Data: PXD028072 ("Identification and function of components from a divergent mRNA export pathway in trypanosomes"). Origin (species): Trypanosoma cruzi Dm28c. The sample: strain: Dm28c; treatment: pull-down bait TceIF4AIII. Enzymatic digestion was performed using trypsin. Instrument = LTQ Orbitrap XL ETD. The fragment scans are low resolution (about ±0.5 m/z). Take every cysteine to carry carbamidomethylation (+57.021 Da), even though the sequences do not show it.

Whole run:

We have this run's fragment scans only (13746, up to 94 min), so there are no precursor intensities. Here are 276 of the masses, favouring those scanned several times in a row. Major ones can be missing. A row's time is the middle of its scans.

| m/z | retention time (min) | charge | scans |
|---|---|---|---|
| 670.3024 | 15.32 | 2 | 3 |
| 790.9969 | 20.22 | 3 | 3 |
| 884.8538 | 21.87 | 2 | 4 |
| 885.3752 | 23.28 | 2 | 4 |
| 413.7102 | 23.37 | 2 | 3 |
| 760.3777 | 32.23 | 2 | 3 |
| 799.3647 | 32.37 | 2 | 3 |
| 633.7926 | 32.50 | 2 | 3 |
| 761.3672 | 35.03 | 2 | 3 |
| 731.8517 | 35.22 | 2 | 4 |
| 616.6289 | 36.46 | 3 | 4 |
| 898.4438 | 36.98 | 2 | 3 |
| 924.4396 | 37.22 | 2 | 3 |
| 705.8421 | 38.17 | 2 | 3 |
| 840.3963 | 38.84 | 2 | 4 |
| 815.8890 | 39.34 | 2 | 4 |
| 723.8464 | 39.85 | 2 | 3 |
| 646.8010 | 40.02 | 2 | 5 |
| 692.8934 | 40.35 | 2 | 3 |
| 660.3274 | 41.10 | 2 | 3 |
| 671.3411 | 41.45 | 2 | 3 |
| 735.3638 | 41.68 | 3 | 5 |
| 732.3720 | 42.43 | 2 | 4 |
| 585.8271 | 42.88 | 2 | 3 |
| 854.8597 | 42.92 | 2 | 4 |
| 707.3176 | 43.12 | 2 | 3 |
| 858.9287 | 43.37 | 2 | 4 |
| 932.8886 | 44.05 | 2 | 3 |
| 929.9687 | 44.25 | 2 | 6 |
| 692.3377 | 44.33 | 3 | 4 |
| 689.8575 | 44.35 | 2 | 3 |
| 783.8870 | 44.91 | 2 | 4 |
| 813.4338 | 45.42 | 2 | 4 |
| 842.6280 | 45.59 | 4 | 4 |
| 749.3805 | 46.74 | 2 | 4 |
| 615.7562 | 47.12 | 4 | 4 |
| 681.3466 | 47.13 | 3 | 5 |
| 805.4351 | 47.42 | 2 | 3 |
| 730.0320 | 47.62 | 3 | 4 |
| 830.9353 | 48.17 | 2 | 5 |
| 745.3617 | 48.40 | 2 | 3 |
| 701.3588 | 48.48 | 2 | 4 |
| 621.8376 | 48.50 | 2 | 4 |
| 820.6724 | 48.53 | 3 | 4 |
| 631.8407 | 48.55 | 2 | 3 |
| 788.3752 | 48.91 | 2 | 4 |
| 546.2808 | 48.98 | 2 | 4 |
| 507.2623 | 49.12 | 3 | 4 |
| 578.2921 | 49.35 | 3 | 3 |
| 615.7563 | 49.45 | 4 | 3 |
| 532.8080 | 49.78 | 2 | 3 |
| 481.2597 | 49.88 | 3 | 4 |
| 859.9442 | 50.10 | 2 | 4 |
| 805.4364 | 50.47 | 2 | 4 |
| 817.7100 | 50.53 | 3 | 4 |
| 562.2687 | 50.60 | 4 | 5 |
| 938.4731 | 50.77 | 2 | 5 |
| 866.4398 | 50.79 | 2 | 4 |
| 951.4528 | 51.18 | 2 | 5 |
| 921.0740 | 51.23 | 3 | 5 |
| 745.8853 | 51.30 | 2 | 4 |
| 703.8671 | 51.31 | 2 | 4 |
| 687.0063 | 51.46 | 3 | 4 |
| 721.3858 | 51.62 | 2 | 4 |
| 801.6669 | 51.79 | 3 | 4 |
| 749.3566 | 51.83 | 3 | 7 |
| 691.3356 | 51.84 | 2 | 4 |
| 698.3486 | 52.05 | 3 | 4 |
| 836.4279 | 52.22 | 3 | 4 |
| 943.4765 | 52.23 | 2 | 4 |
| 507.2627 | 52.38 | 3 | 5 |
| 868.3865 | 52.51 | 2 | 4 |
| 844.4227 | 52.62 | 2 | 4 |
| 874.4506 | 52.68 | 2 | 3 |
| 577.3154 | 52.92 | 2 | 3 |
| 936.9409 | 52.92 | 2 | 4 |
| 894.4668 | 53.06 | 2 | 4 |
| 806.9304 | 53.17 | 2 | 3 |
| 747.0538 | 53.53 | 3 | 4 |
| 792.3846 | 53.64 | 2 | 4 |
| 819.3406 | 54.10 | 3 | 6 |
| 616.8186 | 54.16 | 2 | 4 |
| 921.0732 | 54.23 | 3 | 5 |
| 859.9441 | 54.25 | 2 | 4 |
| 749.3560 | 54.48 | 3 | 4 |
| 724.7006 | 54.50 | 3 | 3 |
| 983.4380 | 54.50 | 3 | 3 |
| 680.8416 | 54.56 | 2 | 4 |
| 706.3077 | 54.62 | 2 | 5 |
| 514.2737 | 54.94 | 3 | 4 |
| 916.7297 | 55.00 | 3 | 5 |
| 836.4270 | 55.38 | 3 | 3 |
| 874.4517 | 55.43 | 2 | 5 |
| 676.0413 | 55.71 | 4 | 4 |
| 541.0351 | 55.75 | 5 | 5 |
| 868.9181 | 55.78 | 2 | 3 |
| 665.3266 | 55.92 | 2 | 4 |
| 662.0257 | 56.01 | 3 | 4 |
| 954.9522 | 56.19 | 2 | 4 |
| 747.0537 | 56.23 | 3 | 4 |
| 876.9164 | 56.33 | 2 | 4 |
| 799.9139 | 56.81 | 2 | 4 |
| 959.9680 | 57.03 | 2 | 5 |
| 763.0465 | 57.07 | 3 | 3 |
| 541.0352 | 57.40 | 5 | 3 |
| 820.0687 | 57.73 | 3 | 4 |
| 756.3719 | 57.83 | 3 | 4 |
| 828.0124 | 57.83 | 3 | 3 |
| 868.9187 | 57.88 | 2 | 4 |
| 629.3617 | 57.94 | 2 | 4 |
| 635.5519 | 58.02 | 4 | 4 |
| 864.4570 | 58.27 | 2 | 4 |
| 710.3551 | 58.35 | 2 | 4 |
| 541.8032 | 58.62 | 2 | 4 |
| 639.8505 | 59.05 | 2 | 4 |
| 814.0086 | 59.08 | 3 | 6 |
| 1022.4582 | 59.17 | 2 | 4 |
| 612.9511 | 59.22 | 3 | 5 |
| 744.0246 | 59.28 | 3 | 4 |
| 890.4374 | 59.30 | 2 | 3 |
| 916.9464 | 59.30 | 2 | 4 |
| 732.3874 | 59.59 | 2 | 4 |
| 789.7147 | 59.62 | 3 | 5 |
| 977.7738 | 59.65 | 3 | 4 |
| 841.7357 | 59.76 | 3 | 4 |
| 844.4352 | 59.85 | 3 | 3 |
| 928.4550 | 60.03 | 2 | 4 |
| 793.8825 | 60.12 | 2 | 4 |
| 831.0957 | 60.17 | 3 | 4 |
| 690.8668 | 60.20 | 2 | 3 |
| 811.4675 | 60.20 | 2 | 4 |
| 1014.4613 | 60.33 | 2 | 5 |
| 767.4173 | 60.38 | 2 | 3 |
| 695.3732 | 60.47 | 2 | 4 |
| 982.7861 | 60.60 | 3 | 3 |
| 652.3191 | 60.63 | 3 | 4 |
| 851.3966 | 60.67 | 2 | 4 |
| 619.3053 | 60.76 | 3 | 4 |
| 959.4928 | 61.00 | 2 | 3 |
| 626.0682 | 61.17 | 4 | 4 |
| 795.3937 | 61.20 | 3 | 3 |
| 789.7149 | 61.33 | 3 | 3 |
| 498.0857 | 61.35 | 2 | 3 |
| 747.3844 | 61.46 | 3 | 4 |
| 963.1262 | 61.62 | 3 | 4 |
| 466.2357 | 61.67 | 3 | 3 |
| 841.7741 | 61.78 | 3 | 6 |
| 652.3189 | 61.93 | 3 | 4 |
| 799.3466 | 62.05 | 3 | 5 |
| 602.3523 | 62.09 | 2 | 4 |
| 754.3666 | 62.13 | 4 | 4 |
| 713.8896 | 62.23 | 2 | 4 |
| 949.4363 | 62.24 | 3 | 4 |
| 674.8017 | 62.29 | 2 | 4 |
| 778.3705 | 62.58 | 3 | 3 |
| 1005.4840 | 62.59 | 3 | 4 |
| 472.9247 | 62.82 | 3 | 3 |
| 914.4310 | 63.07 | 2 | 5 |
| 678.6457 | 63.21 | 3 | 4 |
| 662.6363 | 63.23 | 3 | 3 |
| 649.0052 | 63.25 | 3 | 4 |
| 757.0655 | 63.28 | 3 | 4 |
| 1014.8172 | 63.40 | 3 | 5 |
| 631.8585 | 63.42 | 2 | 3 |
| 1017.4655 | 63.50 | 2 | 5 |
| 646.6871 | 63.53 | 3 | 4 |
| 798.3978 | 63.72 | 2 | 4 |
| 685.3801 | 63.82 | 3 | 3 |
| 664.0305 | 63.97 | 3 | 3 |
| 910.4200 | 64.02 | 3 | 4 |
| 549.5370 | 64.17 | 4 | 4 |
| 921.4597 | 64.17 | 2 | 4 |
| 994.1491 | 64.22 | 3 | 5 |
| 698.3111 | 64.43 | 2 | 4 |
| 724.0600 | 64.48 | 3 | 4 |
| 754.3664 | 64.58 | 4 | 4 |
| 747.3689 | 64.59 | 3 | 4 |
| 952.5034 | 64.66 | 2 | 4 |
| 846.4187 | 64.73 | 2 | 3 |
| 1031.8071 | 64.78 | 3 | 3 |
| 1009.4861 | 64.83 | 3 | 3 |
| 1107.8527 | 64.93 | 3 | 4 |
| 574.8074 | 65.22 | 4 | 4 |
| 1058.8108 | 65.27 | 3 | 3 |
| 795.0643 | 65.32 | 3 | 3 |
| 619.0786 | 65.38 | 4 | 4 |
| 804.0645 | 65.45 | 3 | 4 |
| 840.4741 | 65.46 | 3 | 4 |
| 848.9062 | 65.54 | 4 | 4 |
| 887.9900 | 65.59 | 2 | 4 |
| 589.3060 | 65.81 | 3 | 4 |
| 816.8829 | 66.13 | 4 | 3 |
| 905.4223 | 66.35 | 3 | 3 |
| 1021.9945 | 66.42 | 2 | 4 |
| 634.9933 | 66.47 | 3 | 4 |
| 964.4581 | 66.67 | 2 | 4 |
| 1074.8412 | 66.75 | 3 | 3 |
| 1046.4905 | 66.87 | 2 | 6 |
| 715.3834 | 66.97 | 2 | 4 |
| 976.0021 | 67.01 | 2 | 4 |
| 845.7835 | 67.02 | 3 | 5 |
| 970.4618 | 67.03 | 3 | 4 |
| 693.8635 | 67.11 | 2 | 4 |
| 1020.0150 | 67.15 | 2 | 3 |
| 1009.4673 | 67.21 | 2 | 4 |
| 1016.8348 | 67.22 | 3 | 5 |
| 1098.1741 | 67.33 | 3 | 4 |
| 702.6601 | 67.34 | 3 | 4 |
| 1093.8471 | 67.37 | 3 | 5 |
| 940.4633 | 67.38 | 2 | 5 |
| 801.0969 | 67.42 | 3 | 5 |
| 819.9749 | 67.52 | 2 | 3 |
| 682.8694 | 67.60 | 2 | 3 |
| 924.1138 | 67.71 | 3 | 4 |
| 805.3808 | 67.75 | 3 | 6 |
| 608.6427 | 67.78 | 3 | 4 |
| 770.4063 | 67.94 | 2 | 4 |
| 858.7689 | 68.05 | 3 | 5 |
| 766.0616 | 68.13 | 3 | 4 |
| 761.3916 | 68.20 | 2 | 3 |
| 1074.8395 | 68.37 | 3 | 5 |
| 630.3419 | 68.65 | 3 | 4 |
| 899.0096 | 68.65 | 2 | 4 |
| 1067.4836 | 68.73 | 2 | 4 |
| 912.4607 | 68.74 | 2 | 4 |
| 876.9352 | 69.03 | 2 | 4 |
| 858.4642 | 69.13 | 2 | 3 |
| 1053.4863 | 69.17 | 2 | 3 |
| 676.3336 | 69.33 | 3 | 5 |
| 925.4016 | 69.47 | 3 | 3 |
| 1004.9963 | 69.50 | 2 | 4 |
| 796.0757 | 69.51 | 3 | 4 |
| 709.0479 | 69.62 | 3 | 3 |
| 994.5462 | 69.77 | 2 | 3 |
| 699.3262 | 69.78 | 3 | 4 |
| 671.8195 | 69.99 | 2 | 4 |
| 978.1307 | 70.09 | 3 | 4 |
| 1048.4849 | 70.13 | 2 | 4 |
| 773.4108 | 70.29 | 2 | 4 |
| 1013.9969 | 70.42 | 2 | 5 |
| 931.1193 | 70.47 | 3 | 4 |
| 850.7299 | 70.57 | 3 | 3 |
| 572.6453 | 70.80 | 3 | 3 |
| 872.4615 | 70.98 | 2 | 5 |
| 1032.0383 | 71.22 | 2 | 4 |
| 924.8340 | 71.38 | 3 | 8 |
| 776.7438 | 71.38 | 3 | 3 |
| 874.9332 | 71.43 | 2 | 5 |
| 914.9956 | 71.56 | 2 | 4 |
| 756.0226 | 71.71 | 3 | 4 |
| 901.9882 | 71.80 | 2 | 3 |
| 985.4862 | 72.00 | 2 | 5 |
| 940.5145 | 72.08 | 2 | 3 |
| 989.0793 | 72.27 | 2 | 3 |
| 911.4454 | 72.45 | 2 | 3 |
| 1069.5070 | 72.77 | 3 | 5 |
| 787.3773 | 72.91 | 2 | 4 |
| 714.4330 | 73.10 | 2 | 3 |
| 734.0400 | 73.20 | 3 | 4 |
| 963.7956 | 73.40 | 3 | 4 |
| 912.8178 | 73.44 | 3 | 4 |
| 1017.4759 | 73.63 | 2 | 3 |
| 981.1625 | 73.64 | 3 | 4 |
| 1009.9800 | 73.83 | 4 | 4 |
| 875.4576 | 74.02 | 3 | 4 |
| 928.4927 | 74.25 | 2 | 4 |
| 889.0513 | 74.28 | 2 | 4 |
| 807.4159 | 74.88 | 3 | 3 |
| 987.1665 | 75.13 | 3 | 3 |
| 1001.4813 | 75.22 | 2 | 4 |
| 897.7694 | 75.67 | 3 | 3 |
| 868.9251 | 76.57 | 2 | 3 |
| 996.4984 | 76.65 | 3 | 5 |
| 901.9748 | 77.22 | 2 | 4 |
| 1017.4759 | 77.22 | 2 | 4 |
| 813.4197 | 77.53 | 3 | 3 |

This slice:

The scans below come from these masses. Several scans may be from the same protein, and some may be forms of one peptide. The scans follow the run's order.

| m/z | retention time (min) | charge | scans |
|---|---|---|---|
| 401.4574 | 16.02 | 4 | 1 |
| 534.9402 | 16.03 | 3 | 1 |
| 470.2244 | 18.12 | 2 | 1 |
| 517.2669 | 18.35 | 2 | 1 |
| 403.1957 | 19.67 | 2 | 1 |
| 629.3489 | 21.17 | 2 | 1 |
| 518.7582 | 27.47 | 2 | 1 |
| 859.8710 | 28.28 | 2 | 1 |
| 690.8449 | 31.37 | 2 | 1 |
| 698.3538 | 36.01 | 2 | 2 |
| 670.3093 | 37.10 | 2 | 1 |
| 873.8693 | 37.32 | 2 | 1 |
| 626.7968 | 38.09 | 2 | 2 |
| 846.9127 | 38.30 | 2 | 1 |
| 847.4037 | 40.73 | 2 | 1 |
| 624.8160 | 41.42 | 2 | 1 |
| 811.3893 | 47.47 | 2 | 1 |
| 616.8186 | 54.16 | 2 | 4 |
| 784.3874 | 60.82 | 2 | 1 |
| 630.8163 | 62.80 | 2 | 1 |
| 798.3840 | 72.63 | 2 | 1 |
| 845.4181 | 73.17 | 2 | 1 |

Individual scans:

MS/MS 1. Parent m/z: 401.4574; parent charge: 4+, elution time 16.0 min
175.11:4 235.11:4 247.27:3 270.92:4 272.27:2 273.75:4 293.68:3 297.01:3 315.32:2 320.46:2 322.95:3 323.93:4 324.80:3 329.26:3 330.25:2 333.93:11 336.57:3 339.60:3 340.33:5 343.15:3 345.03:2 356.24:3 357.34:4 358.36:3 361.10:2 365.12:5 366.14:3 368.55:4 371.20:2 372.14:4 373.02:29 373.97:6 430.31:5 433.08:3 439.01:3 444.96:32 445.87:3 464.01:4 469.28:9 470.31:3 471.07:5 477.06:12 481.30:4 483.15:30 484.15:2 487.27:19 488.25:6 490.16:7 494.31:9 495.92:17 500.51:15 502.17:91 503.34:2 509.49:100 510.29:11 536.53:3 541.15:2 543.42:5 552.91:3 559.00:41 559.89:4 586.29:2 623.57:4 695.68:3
Assigned peaks: y1 +R (175.11); y7 2+ (444.96); y8 2+ +E (509.49); y9 2+ +V (559.00); y9 3+ (373.02); y13 3+ (483.15); y14 3+ +G (502.17); b6 (487.27); b7 +V (586.29); y8-H2O 2+ (500.51); b6-H2O (469.28); b14 3+ or y13-H2O 3+ (477.06); b6-H2O 13C (470.31); b6 13C (488.25)
Shortlist: {"VGGGSEVEVNEKKDR": "confident"}
Protein: Chaperonin HSP60, mitochondrial (HSP60, Q95046)

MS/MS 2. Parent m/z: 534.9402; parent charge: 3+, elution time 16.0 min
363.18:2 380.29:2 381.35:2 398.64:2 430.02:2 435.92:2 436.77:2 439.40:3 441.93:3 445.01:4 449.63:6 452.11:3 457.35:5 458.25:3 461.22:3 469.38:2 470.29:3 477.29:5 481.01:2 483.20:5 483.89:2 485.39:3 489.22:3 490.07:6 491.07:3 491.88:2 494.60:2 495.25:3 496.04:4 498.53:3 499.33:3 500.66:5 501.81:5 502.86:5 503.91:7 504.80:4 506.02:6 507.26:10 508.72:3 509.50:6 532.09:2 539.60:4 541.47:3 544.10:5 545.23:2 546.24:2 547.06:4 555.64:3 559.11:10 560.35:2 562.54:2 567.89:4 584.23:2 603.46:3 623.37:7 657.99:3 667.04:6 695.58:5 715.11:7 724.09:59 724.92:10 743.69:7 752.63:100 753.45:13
Assigned peaks: y9 2+ (559.11); y13 2+ (724.09); y14 2+ +G (752.63)
Shortlist: {"VGGGSEVEVNEKKDR": "confident"}
Protein: Chaperonin HSP60, mitochondrial (HSP60, Q95046)

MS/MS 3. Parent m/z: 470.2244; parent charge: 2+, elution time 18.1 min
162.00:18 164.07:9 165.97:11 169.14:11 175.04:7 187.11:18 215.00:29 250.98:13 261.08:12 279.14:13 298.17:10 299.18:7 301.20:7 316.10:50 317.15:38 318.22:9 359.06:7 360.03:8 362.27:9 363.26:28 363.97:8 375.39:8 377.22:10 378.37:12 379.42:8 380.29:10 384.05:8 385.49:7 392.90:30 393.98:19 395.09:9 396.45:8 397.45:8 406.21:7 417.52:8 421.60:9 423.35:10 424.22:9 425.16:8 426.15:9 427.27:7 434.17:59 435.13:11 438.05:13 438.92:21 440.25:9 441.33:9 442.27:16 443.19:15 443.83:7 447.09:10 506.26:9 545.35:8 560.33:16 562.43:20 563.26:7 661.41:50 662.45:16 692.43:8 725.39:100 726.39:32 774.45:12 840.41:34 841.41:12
Assigned peaks: y3 +ETK (377.22); y4 +G (434.17); y5 +Q (562.43); y6 +Y (725.39); y6 2+ (363.26); y7 +D (840.41); b2 +VD (215.00); b3 +Y (378.37); b4 +Q (506.26); b6 +GE (692.43); a2 (187.11); y4 13C (435.13); y6 13C (726.39); y7 13C (841.41)
Shortlist: {"VDYQGETK": "confident"}
Protein: a variant or close relative of Putative heat shock protein 70 (Hsp70) (C4B63_133g58, A0A2V2UPX3)

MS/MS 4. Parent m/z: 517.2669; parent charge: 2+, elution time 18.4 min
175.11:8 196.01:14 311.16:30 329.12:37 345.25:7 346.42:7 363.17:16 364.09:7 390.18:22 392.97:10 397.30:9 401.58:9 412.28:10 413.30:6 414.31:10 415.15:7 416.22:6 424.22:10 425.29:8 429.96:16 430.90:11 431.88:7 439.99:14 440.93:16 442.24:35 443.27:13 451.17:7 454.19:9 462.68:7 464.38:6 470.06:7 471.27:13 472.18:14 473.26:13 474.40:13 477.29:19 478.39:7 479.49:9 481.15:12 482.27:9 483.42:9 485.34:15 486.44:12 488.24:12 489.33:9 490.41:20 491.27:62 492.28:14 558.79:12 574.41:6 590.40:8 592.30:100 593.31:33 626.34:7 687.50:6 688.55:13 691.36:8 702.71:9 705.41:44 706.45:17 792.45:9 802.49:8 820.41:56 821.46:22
Assigned peaks: y1 +R (175.11); y3 +SQ (390.18); y4 +T (491.27); y5 +T (592.30); y6 +L (705.41); y7 +D (820.41); b3 +[+27.9949]-GKD (329.12); b4 +L (442.24); y5-H2O (574.41); y6-H2O (687.50); y7-H2O (802.49); b2-H2O (196.01); b3-H2O (311.16); b4-H2O (424.22); b6-H2O (626.34); b4 13C (443.27); y4 13C (492.28); y5 13C (593.31); y6 13C (706.45); y7 13C (821.46)
Shortlist: {"[+27.9949]-GKDLTTSQR": "fairly confident"}
Protein: Putative heat shock protein 70 (Hsp70) (C4B63_133g58, A0A2V2UPX3)

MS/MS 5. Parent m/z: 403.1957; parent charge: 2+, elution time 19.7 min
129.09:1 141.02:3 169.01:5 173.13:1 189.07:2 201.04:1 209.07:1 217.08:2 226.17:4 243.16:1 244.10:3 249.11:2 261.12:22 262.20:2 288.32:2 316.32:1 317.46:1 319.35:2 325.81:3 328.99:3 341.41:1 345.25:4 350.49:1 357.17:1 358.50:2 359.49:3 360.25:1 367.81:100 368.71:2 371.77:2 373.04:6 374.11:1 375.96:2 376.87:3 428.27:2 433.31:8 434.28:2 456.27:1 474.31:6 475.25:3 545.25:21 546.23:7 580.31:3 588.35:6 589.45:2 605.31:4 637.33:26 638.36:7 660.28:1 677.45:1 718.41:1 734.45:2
Assigned peaks: y2 +NK (261.12); y4 +GD (433.31); y5 +F (580.31); y6 +G (637.33); y7 2+ +P (367.81); b2 +AP (169.01); b3 +G (226.17); b4 +F (373.04); b6 +GD (545.25); y2-NH3 (244.10); a2 (141.02); a4 (345.25); b4 13C (374.11); y4 13C (434.28); b6 13C (546.23); y6 13C (638.36)
Shortlist: {"APGFGDNK": "confident"}
Protein: Chaperonin HSP60, mitochondrial (HSP60, Q95046)

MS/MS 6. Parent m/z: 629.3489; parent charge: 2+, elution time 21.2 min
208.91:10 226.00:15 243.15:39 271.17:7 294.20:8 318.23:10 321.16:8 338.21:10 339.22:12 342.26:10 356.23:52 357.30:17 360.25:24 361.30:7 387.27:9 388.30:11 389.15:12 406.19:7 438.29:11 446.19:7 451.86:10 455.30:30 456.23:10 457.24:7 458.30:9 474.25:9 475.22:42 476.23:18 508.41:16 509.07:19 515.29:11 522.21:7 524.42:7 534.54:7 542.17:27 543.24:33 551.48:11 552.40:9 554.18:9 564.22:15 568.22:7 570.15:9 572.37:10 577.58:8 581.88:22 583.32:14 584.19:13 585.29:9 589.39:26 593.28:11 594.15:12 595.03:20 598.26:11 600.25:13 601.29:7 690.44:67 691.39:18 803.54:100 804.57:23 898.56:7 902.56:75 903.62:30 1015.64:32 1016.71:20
Assigned peaks: y3 +KGR (360.25); y4 +D (475.22); y5 +N (589.39); y6 +T (690.44); y7 +L (803.54); y8 +V (902.56); y8 2+ (451.86); y9 +I (1015.64); y9 2+ (508.41); b2 +NQ (243.15); b3 +I (356.23); b4 +V (455.30); b8 (898.56); y3-H2O (342.26); y4-NH3 (458.30); b3-H2O (338.21); b3-NH3 (339.22); b4-NH3 (438.29); y10 2+ or y5-NH3 (572.37); b3 13C (357.30); y3 13C (361.30); b4 13C (456.23); y4 13C (476.23); y6 13C (691.39); y7 13C (804.57); y8 13C (903.62); y9 13C (1016.71)
Shortlist: {"NQIVLTNDKGR": "tentative", "NQIVITNDKGR": "tentative"}
Leucine and isoleucine cannot be told apart here.
Protein: Putative heat shock protein 70 (Hsp70) (C4B63_133g58, A0A2V2UPX3)

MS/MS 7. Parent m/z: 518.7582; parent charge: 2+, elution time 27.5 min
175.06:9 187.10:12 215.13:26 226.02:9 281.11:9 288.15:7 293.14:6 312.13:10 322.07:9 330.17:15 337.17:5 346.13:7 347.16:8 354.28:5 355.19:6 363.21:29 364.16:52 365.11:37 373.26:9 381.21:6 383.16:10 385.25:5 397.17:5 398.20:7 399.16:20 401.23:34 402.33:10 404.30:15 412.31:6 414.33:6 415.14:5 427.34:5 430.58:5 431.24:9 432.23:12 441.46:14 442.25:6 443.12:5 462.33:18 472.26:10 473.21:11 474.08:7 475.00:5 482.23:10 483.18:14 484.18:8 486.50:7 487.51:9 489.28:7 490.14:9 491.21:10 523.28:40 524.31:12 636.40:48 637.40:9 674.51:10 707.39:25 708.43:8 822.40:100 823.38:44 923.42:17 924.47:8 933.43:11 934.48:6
Assigned peaks: y1 +R (175.06); y3 +ST (363.21); y4 +C (523.28); y5 +L (636.40); y6 +A (707.39); y6 2+ (354.28); y7 +D (822.40); y8 +T (923.42); y8 2+ (462.33); b2 +IT (215.13); b3 +D (330.17); b4 +A (401.23); y3-NH3 (346.13); b3-H2O (312.13); b4-H2O (383.16); a2 (187.10); a4 (373.26); b4 13C (402.33); y4 13C (524.31); y5 13C (637.40); y6 13C (708.43); y7 13C (823.38); y8 13C (924.47)
Shortlist: {"ITDALCSTR": "confident"}
Protein: Chaperonin HSP60, mitochondrial (HSP60, Q95046)

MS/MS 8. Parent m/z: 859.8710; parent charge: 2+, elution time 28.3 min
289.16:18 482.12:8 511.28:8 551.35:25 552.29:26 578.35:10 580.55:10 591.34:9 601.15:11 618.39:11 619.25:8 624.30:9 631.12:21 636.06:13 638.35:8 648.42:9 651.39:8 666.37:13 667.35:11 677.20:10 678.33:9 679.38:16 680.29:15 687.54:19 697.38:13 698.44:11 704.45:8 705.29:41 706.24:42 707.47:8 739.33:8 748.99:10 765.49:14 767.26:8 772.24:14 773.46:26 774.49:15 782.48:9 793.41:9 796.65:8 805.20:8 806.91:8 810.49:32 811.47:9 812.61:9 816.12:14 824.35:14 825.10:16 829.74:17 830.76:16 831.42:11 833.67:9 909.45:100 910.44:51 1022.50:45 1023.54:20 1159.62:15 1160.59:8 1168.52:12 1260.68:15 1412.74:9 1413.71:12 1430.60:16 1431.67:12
Assigned peaks: y2 +NR (289.16); y4 +FD (551.35); y5 +D (666.37); y8 +GGE (909.45); y9 +L (1022.50); y10 +H (1159.62); y10 2+ (580.55); y11 +T (1260.68); y11 2+ (631.12); b7 (697.38); b8 +L (810.49); b12 (1168.52); b14 +FD (1430.60); b7-H2O (679.38); b8-NH3 (793.41); b14-H2O (1412.74); b14-NH3 (1413.71); a8 (782.48); b8 13C (811.47); y8 13C (910.44); y9 13C (1023.54); y10 13C (1160.59); b14 13C (1431.67)
Shortlist: {"ATNGDTHLGGEDFDNR": "confident"}
Protein: Putative heat shock protein 70 (Hsp70) (C4B63_133g58, A0A2V2UPX3)

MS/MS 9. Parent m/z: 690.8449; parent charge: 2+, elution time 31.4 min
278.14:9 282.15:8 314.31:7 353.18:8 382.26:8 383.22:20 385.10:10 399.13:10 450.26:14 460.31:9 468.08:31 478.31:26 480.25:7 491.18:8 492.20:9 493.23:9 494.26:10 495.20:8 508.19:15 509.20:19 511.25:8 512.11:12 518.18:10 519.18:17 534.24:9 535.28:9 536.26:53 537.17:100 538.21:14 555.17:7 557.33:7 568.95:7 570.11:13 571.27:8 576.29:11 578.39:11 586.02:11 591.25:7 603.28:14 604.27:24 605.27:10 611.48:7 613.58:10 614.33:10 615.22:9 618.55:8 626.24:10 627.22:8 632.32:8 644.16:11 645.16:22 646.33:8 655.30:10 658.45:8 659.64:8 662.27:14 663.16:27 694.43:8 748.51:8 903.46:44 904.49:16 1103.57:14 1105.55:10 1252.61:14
Assigned peaks: y2 +MK (278.14); y4 +SD (480.25); y8 (903.46); y10 +SD (1105.55); y11 +F (1252.61); b4 (478.31); b10 (1103.57); y5-NH3 (591.25); b4-H2O (460.31); b5-H2O (557.33); a4 (450.26); y8 13C (904.49)
Shortlist: {"KFSDPVVQSDMK": "fairly confident"}
Protein: Putative heat shock protein 70 (Hsp70) (C4B63_133g58, A0A2V2UPX3)

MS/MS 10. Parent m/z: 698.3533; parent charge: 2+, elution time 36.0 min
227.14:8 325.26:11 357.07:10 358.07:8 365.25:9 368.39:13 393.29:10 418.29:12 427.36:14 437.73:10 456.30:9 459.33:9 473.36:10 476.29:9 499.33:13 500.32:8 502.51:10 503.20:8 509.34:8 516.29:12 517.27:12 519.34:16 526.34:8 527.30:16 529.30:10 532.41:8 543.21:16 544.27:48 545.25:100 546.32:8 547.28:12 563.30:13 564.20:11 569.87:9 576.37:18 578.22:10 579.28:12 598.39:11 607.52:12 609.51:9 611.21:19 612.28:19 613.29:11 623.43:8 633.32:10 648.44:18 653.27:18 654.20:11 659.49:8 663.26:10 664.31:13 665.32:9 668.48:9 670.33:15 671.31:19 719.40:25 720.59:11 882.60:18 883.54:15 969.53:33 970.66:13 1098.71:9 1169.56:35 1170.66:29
Assigned peaks: y4 (418.29); y5 +T (519.34); y6 +E (648.44); y7 +A (719.40); y8 +Y (882.60); y9 +S (969.53); y10 +E (1098.71); y11 +A (1169.56); b2 +LI (227.14); b4 +AE (427.36); b6-H2O (659.49); y7 13C (720.59); y9 13C (970.66); y11 13C (1170.66)
Shortlist: {"LIAESYAETEAAK": "confident"}
Protein: Isobutyryl-CoA dehydrogenase, mitochondrial (TCDM_08009, V5B8K6)

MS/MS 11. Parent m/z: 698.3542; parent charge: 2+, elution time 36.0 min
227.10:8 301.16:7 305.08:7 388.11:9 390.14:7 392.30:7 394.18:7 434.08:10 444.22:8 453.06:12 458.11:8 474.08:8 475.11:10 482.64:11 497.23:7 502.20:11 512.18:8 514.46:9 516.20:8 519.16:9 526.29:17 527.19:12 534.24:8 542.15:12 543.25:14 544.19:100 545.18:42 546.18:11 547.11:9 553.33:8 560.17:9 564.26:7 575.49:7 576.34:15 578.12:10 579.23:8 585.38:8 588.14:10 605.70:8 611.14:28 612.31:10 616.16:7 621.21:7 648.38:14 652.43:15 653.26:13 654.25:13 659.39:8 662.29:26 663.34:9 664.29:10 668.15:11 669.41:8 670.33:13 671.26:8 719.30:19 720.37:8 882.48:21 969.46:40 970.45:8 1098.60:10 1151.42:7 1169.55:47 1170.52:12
The same precursor as scan 10 and at about the same time. The peaks in common include scan 10's b2, y5, y6, y7, y8, y9, y10 and y11.
Assigned peaks: y5 (519.16); y6 +E (648.38); y7 +A (719.30); y8 +Y (882.48); y9 +S (969.46); y10 +E (1098.60); y11 +A (1169.55); y11 2+ (585.38); b2 +LI (227.10); b5 +AES (514.46); y11-H2O (1151.42); b6-H2O (659.39); y7 13C (720.37); y9 13C (970.45); y11 13C (1170.52)
Shortlist: {"LIAESYAETEAAK": "confident"}
Protein: Isobutyryl-CoA dehydrogenase, mitochondrial (TCDM_08009, V5B8K6)

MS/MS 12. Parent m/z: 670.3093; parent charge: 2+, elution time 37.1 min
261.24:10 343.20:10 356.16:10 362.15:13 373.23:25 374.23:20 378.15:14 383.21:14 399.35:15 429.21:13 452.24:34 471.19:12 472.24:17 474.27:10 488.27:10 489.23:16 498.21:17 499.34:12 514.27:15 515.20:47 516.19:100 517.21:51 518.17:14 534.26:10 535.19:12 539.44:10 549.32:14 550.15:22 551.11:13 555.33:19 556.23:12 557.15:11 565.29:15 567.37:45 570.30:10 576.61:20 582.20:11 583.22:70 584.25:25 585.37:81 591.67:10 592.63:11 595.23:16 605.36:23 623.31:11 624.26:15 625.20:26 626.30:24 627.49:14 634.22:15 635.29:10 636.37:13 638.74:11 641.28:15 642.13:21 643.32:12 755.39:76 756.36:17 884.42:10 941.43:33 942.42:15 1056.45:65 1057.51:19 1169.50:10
Assigned peaks: y3 +YNR (452.24); y4 +D (567.37); y6 +TS (755.39); y7 +E (884.42); y8 +G (941.43); y8 2+ (471.19); y9 +D (1056.45); y10 +I (1169.50); b4 (399.35); b6 +GE (585.37); y4-H2O (549.32); y6 13C (756.36); y8 13C (942.42); y9 13C (1057.51)
Shortlist: {"GLIDGETSDYNR": "confident"}
Protein: Chaperonin HSP60, mitochondrial (HSP60, Q95046)

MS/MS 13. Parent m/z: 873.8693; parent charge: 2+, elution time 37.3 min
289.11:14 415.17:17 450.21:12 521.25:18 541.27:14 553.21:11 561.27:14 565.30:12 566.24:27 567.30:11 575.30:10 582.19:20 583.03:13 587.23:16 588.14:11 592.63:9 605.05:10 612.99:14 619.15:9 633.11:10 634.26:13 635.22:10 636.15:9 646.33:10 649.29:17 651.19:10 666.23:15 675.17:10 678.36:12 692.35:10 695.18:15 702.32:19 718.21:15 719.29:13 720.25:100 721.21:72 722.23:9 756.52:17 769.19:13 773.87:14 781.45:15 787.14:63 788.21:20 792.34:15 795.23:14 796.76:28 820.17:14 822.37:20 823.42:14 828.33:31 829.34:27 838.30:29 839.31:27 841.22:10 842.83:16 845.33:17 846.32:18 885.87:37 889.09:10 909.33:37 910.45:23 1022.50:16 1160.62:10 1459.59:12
Relative to scan 8, the neutral mass is about 28.00 Da heavier. The peaks in common include that scan's y2, y5, y8 and y9. Shifted by that mass: that scan's b8 to 838.30.
Assigned peaks: y2 +NR (289.11); y5 +DFD (666.23); y6 +E (795.23); y8 +GG (909.33); y9 +L (1022.50); y14 2+ (773.87); b8 (838.30); b15 2+ (787.14); y5-NH3 (649.29); y8 13C (910.45)
Shortlist: {"[+27.9949]-ATNGDTHLGGEDFDNR": "leaning", "AT[+27.9949]NGDTHLGGEDFDNR": "doubtful", "ATNGDT[+27.9949]HLGGEDFDNR": "doubtful"}
Too few site-determining ions to place the modification firmly.
Protein: Putative heat shock protein 70 (Hsp70) (C4B63_133g58, A0A2V2UPX3)

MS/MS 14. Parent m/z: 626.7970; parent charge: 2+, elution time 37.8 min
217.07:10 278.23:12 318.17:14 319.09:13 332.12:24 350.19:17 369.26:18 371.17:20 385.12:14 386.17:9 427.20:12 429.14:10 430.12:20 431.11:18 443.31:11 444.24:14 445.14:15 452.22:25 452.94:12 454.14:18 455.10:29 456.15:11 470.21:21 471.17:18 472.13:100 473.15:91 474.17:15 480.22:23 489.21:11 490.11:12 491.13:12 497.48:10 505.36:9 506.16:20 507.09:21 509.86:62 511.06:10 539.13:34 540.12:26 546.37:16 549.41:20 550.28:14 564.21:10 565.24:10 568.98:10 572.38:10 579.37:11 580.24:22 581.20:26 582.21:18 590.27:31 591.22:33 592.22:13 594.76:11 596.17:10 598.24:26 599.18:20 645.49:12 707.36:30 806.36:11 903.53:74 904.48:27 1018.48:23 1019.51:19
Relative to scan 9, this peptide measures about 128.10 Da lighter. Recurring here: scan 9's y2, y4 and y8. Moved by the same mass: scan 9's b4 to 350.19 (b3 here).
Assigned peaks: y2 +MK (278.23); y4 +SD (480.22); y6 +VQ (707.36); y7 +V (806.36); y8 +P (903.53); y9 +D (1018.48); y9 2+ (509.86); b3 +FSD (350.19); b5 +PV (546.37); b6 +V (645.49); b2-H2O (217.07); b3-H2O (332.12); b4-H2O (429.14); y8 13C (904.48); y9 13C (1019.51)
Shortlist: {"FSDPVVQSDMK": "confident"}
Protein: Putative heat shock protein 70 (Hsp70) (C4B63_133g58, A0A2V2UPX3)

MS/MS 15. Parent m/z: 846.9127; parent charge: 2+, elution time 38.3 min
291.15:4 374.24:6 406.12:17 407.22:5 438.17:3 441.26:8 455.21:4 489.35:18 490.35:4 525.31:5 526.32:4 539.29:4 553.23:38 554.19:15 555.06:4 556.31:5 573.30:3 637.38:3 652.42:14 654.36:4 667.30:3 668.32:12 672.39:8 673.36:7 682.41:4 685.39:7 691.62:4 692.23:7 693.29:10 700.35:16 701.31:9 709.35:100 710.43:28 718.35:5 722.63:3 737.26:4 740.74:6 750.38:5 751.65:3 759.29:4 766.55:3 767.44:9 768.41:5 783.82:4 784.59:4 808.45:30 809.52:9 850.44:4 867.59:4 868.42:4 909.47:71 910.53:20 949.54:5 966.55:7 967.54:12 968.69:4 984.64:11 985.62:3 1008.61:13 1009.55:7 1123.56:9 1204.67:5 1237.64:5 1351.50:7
Assigned peaks: y3 +AQR (374.24); y4 +D (489.35); y5 +Y (652.42); y6 +G (709.35); y7 +V (808.45); y8 +T (909.47); y9 +V (1008.61); y10 +D (1123.56); y11 +N (1237.64); b6 (685.39); b9 +VTV (984.64); b11 +GY (1204.67); b6-NH3 (668.32); b7-H2O (766.55); b7-NH3 (767.44); b8-H2O (867.59); b8-NH3 (868.42); b9-H2O (966.55); b9-NH3 (967.54); b5-NH3 or y10-H2O 2+ (553.23); y4 13C (490.35); y6 13C (710.43); b7-NH3 13C (768.41); y7 13C (809.52); y8 13C (910.53); b9-NH3 13C (968.69); b9 13C (985.62); y9 13C (1009.55)
Shortlist: {"VLENNDVTVGYDAQR": "confident"}
Protein: Chaperonin HSP60, mitochondrial (HSP60, Q95046)

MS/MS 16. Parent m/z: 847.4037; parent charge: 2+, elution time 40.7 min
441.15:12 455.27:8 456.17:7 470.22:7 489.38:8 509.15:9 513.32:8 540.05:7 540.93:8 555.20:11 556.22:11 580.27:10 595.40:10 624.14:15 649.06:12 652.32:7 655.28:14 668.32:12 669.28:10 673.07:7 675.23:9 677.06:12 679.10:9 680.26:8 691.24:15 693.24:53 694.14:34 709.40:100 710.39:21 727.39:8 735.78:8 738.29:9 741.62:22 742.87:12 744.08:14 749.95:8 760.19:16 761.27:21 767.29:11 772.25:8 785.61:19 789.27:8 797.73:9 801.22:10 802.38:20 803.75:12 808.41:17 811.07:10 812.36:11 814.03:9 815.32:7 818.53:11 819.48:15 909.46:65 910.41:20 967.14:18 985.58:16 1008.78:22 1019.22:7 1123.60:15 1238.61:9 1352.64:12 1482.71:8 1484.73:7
Against scan 15, this peptide measures about 0.98 Da heavier. Shared peaks include that scan's y4, y5, y6, y7, y8 and y10.
Assigned peaks: y4 (489.38); y5 +Y (652.32); y6 +G (709.40); y7 +V (808.41); y8 +T (909.46); y8 2+ (455.27); y10 +DV (1123.60); y11 +N[+0.9840] (1238.61); y12 +N (1352.64); y12 2+ (677.06); y13 2+ +E (741.62); b9 (985.58); b6-H2O (668.32); y6 13C (710.39); y8 13C (910.41)
Shortlist: {"VLENN[+0.9840]DVTVGYDAQR": "fairly confident", "VLEN[+0.9840]NDVTVGYDAQR": "doubtful"}
Too few site-determining ions to place the modification firmly.
Protein: Chaperonin HSP60, mitochondrial (HSP60, Q95046)

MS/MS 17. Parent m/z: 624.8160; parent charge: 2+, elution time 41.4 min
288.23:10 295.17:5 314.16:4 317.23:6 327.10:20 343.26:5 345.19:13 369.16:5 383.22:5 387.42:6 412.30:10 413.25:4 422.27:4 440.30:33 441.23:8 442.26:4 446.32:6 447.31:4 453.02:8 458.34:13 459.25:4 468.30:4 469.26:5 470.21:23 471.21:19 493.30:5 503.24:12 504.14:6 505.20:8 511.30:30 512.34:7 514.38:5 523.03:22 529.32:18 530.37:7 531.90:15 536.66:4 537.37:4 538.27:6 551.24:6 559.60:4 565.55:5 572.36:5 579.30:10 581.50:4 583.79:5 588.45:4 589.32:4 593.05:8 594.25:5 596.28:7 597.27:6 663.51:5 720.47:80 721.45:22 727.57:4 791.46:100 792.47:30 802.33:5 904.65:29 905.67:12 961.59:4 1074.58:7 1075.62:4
Assigned peaks: y2 +LR (288.23); y3 +V (387.42); y5 +M[+15.9949]E (663.51); y6 +G (720.47); y7 +A (791.46); y8 +I (904.65); y9 2+ +T (503.24); y10 2+ +G (531.90); b4 (345.19); b5 +I (458.34); b6 +A (529.32); b10 (961.59); b11 +L (1074.58); y10-H2O 2+ (523.03); b4-H2O (327.10); b5-H2O (440.30); b6-H2O (511.30); a4 (317.23); b5-H2O 13C (441.23); b5 13C (459.25); b6-H2O 13C (512.34); b6 13C (530.37); y6 13C (721.45); y7 13C (792.47); y8 13C (905.67); b11 13C (1075.62)
Shortlist: {"DAGTIAGM[+15.9949]EVLR": "confident"}
Protein: Putative heat shock protein 70 (Hsp70) (C4B63_133g58, A0A2V2UPX3)

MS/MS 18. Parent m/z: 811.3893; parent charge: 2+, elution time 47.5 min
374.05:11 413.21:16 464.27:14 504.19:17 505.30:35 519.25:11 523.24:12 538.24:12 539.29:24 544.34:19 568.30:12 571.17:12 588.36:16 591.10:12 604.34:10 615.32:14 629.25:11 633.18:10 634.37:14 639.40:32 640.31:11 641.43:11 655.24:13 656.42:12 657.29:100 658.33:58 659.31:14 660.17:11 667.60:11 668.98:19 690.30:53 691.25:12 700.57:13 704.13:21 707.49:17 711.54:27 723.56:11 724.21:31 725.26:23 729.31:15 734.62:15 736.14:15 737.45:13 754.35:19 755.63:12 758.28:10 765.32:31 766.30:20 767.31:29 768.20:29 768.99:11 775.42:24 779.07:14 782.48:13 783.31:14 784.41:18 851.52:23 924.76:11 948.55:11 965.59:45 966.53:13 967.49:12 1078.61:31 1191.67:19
Assigned peaks: y4 (464.27); y7 +GES (737.45); y9 +GG (851.52); y10 +N (965.59); y11 +L (1078.61); y12 +L (1191.67); b5 (544.34); b6 +L (657.29); b4-H2O (413.21); b6-H2O (639.40); b6-H2O 13C (640.31); y10 13C (966.53)
Shortlist: {"DDTVLLNGGGESSMVK": "fairly confident"}
Protein: Chaperonin HSP60, mitochondrial (HSP60, Q95046)

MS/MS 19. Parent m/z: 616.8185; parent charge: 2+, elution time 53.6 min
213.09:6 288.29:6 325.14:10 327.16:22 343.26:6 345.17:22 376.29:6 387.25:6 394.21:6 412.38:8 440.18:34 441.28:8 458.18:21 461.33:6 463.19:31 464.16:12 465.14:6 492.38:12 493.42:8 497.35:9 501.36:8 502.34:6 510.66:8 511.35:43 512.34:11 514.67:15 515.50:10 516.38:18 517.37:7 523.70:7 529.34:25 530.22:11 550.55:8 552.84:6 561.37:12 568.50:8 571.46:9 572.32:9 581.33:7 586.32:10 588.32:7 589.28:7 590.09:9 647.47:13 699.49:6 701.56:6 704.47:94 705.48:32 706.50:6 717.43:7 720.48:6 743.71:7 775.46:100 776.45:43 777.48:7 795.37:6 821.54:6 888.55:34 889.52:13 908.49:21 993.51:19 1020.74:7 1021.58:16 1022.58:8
Compared with scan 17, this peptide measures about 16.00 Da lighter. Recurring here: scan 17's b4, b5, b6, y2 and y3. Shifted by that mass: scan 17's y5 to 647.47, y6 to 704.47, y7 to 775.46, y8 to 888.55.
Assigned peaks: y2 +LR (288.29); y3 +V (387.25); y4 +E (516.38); y5 +M (647.47); y6 +G (704.47); y7 +A (775.46); y8 +I (888.55); b4 (345.17); b5 +I (458.18); b6 +A (529.34); b7 +G (586.32); b8 +M (717.43); b4-H2O (327.16); b5-H2O (440.18); b6-H2O (511.35); b8-H2O (699.49); a6 (501.36); b6-H2O 13C (512.34); y4 13C (517.37); b6 13C (530.22); y6 13C (705.48); y7 13C (776.45); y8 13C (889.52)
Shortlist: {"DAGTIAGMEVLR": "confident"}
Protein: Putative heat shock protein 70 (Hsp70) (C4B63_133g58, A0A2V2UPX3)

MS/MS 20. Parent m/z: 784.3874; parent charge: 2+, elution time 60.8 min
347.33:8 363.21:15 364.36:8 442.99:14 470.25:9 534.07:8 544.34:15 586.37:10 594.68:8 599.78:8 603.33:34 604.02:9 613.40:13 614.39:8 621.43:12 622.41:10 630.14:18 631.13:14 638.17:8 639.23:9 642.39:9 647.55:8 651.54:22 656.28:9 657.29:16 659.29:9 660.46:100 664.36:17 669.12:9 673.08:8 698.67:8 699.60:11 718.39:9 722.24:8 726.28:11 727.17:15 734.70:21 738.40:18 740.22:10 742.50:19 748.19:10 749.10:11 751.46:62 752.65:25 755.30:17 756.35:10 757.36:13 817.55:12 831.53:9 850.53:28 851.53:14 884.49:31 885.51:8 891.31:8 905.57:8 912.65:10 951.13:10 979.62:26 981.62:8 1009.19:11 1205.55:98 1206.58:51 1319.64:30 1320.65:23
Assigned peaks: y3 +LSK (347.33); y6 +SMV (664.36); y7 +S (751.46); y8 +V (850.53); y9 +E (979.62); y11 +PE (1205.55); y11 2+ (603.33); y12 +N (1319.64); y12 2+ (660.46); b3 +TFN (363.21); b6 +PEE (718.39); b7 +V (817.55); y6-NH3 (647.55); y7 13C (752.65); y8 13C (851.53); y11 13C (1206.58); y12 13C (1320.65)
Shortlist: {"TFNPEEVSSMVLSK": "confident"}
Protein: Putative heat shock protein 70 (Hsp70) (C4B63_133g58, A0A2V2UPX3)

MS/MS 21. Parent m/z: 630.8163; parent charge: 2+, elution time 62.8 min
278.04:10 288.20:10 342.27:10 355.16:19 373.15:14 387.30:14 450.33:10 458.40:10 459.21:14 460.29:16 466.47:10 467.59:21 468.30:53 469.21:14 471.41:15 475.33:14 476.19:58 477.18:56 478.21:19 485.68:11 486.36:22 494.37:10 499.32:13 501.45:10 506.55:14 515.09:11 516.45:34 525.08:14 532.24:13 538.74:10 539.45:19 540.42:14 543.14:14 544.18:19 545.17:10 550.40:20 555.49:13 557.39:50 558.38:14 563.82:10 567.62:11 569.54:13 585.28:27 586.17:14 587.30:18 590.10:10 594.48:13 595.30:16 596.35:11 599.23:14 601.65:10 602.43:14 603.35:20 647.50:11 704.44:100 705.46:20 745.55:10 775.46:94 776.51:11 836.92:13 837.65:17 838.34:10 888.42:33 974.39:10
Assigned peaks: y2 +LR (288.20); y3 +V (387.30); y4 +E (516.45); y5 +M (647.50); y6 +G (704.44); y7 +A (775.46); y8 +I (888.42); b4 (373.15); b5 +I (486.36); b6 +A (557.39); b8 +GM (745.55); b4-H2O (355.16); b5-H2O (468.30); a5 (458.40); b5-H2O 13C (469.21); b6 13C (558.38); y6 13C (705.46); y7 13C (776.51)
Shortlist: {"DAGT[+27.9949]IAGMEVLR": "tentative", "[+27.9949]-DAGTIAGMEVLR": "doubtful"}
Too few site-determining ions to place the modification firmly.
Protein: Putative heat shock protein 70 (Hsp70) (C4B63_133g58, A0A2V2UPX3)

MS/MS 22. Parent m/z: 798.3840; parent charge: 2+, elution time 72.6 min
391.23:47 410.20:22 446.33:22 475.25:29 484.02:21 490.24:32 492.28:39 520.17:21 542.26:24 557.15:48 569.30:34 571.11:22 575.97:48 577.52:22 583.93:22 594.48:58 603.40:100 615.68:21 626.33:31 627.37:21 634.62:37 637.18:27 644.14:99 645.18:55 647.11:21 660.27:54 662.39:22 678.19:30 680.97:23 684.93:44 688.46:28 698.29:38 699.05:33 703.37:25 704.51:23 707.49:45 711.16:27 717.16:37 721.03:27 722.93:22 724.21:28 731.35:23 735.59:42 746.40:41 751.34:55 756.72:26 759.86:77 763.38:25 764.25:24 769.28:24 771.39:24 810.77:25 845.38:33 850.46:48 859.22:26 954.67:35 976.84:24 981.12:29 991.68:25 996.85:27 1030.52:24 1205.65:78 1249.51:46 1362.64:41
Compared with scan 20, this peptide measures about 27.99 Da heavier. Shared peaks include scan 20's y7, y8, y11, y11 2+ and y12 2+. Shifted by that mass: that scan's b3 to 391.23, b6 to 746.40, b7 to 845.38.
Assigned peaks: y4 (446.33); y7 +SSM (751.34); y8 +V (850.46); y9 2+ +E (490.24); y11 +PE (1205.65); y11 2+ (603.40); y12 2+ +N (660.27); b3 +[+27.9949]-TFN (391.23); b6 +PEE (746.40); b7 +V (845.38); b11 (1249.51); b12 +L (1362.64)
Shortlist: {"[+27.9949]-TFNPEEVSSMVLSK": "leaning", "T[+27.9949]FNPEEVSSMVLSK": "doubtful"}
Too few site-determining ions to place the modification firmly.
Protein: Putative heat shock protein 70 (Hsp70) (C4B63_133g58, A0A2V2UPX3)

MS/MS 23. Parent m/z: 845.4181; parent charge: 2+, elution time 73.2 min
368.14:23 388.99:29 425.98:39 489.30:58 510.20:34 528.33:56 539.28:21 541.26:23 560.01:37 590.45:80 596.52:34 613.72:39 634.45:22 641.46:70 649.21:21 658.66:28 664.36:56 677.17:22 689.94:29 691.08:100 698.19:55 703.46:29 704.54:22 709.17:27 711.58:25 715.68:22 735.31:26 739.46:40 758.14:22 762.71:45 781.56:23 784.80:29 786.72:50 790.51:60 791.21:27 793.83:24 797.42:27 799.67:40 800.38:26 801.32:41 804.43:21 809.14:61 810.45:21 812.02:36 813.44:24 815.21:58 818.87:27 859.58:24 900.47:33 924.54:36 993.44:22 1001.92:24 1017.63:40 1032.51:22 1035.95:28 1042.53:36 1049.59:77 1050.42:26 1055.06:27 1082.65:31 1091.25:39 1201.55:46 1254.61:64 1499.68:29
Assigned peaks: y4 (489.30); y5 +T (590.45); y6 +L (703.46); y7 +S (790.51); y10 +GDS (1049.59); y14 2+ (739.46); b5 (528.33); b6 +L (641.46); b8 +GD (813.44); b9 +S (900.47); b12 +SLT (1201.55); y8-H2O (859.58); y10-NH3 (1032.51); b11-H2O (1082.65); y10 13C (1050.42)
Shortlist: {"[+27.9949]-ALDSLLGDSSLTADQR": "leaning"}
Protein: Chaperonin HSP60, mitochondrial (HSP60, Q95046), if the peptide is right

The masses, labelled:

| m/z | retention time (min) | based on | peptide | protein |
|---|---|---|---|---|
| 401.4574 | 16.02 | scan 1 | VGGGSEVEVNEKKDR | HSP60 |
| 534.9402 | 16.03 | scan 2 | VGGGSEVEVNEKKDR | HSP60 |
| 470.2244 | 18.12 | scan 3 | VDYQGETK | a variant or close relative of Putative heat shock protein 70 (Hsp70) (A0A2V2UPX3) |
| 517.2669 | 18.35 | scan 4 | [+27.9949]-GKDLTTSQR | Putative heat shock protein 70 (Hsp70) (A0A2V2UPX3) |
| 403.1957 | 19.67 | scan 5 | APGFGDNK | HSP60 |
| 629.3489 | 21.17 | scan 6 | NQIVLTNDKGR (I or L uncertain) | Putative heat shock protein 70 (Hsp70) (A0A2V2UPX3) |
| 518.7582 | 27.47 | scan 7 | ITDALCSTR | HSP60 |
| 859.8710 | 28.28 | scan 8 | ATNGDTHLGGEDFDNR | Putative heat shock protein 70 (Hsp70) (A0A2V2UPX3) |
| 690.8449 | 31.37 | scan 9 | KFSDPVVQSDMK | Putative heat shock protein 70 (Hsp70) (A0A2V2UPX3) |
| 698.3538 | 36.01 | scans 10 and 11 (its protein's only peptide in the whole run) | LIAESYAETEAAK | Isobutyryl-CoA dehydrogenase, mitochondrial (V5B8K6) (rests on one peptide) |
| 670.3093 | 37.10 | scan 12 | GLIDGETSDYNR | HSP60 |
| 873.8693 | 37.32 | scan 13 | [+27.9949]-ATNGDTHLGGEDFDNR (site uncertain) | Putative heat shock protein 70 (Hsp70) (A0A2V2UPX3) |
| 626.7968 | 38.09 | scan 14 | FSDPVVQSDMK | Putative heat shock protein 70 (Hsp70) (A0A2V2UPX3) |
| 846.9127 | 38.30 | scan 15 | VLENNDVTVGYDAQR | HSP60 |
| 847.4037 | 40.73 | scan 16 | VLENN[+0.9840]DVTVGYDAQR (site uncertain) | HSP60 |
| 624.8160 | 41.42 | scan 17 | DAGTIAGM[+15.9949]EVLR | Putative heat shock protein 70 (Hsp70) (A0A2V2UPX3) |
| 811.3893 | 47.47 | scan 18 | DDTVLLNGGGESSMVK | HSP60 |
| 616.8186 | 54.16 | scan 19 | DAGTIAGMEVLR | Putative heat shock protein 70 (Hsp70) (A0A2V2UPX3) |
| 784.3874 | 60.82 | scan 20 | TFNPEEVSSMVLSK | Putative heat shock protein 70 (Hsp70) (A0A2V2UPX3) |
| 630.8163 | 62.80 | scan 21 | DAGT[+27.9949]IAGMEVLR (site uncertain) | Putative heat shock protein 70 (Hsp70) (A0A2V2UPX3) |
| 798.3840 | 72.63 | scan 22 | [+27.9949]-TFNPEEVSSMVLSK (site uncertain) | Putative heat shock protein 70 (Hsp70) (A0A2V2UPX3) |
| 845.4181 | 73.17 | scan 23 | [+27.9949]-ALDSLLGDSSLTADQR (uncertain) | HSP60, if the peptide is right |

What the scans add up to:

- Scans 1, 2, 5, 7, 12, 15, 16 and 18: 6 peptides of Chaperonin HSP60, mitochondrial (HSP60, Q95046). These scans cover residues 285-292, 338-353, 361-372, 391-414 and 482-496 of its 562 residues. Scan 23 may belong here too.
- Scans 3, 4, 6, 8, 9, 13, 14, 17, 19, 20, 21 and 22: 8 peptides of Putative heat shock protein 70 (Hsp70) (C4B63_133g58, A0A2V2UPX3) or of its close relatives.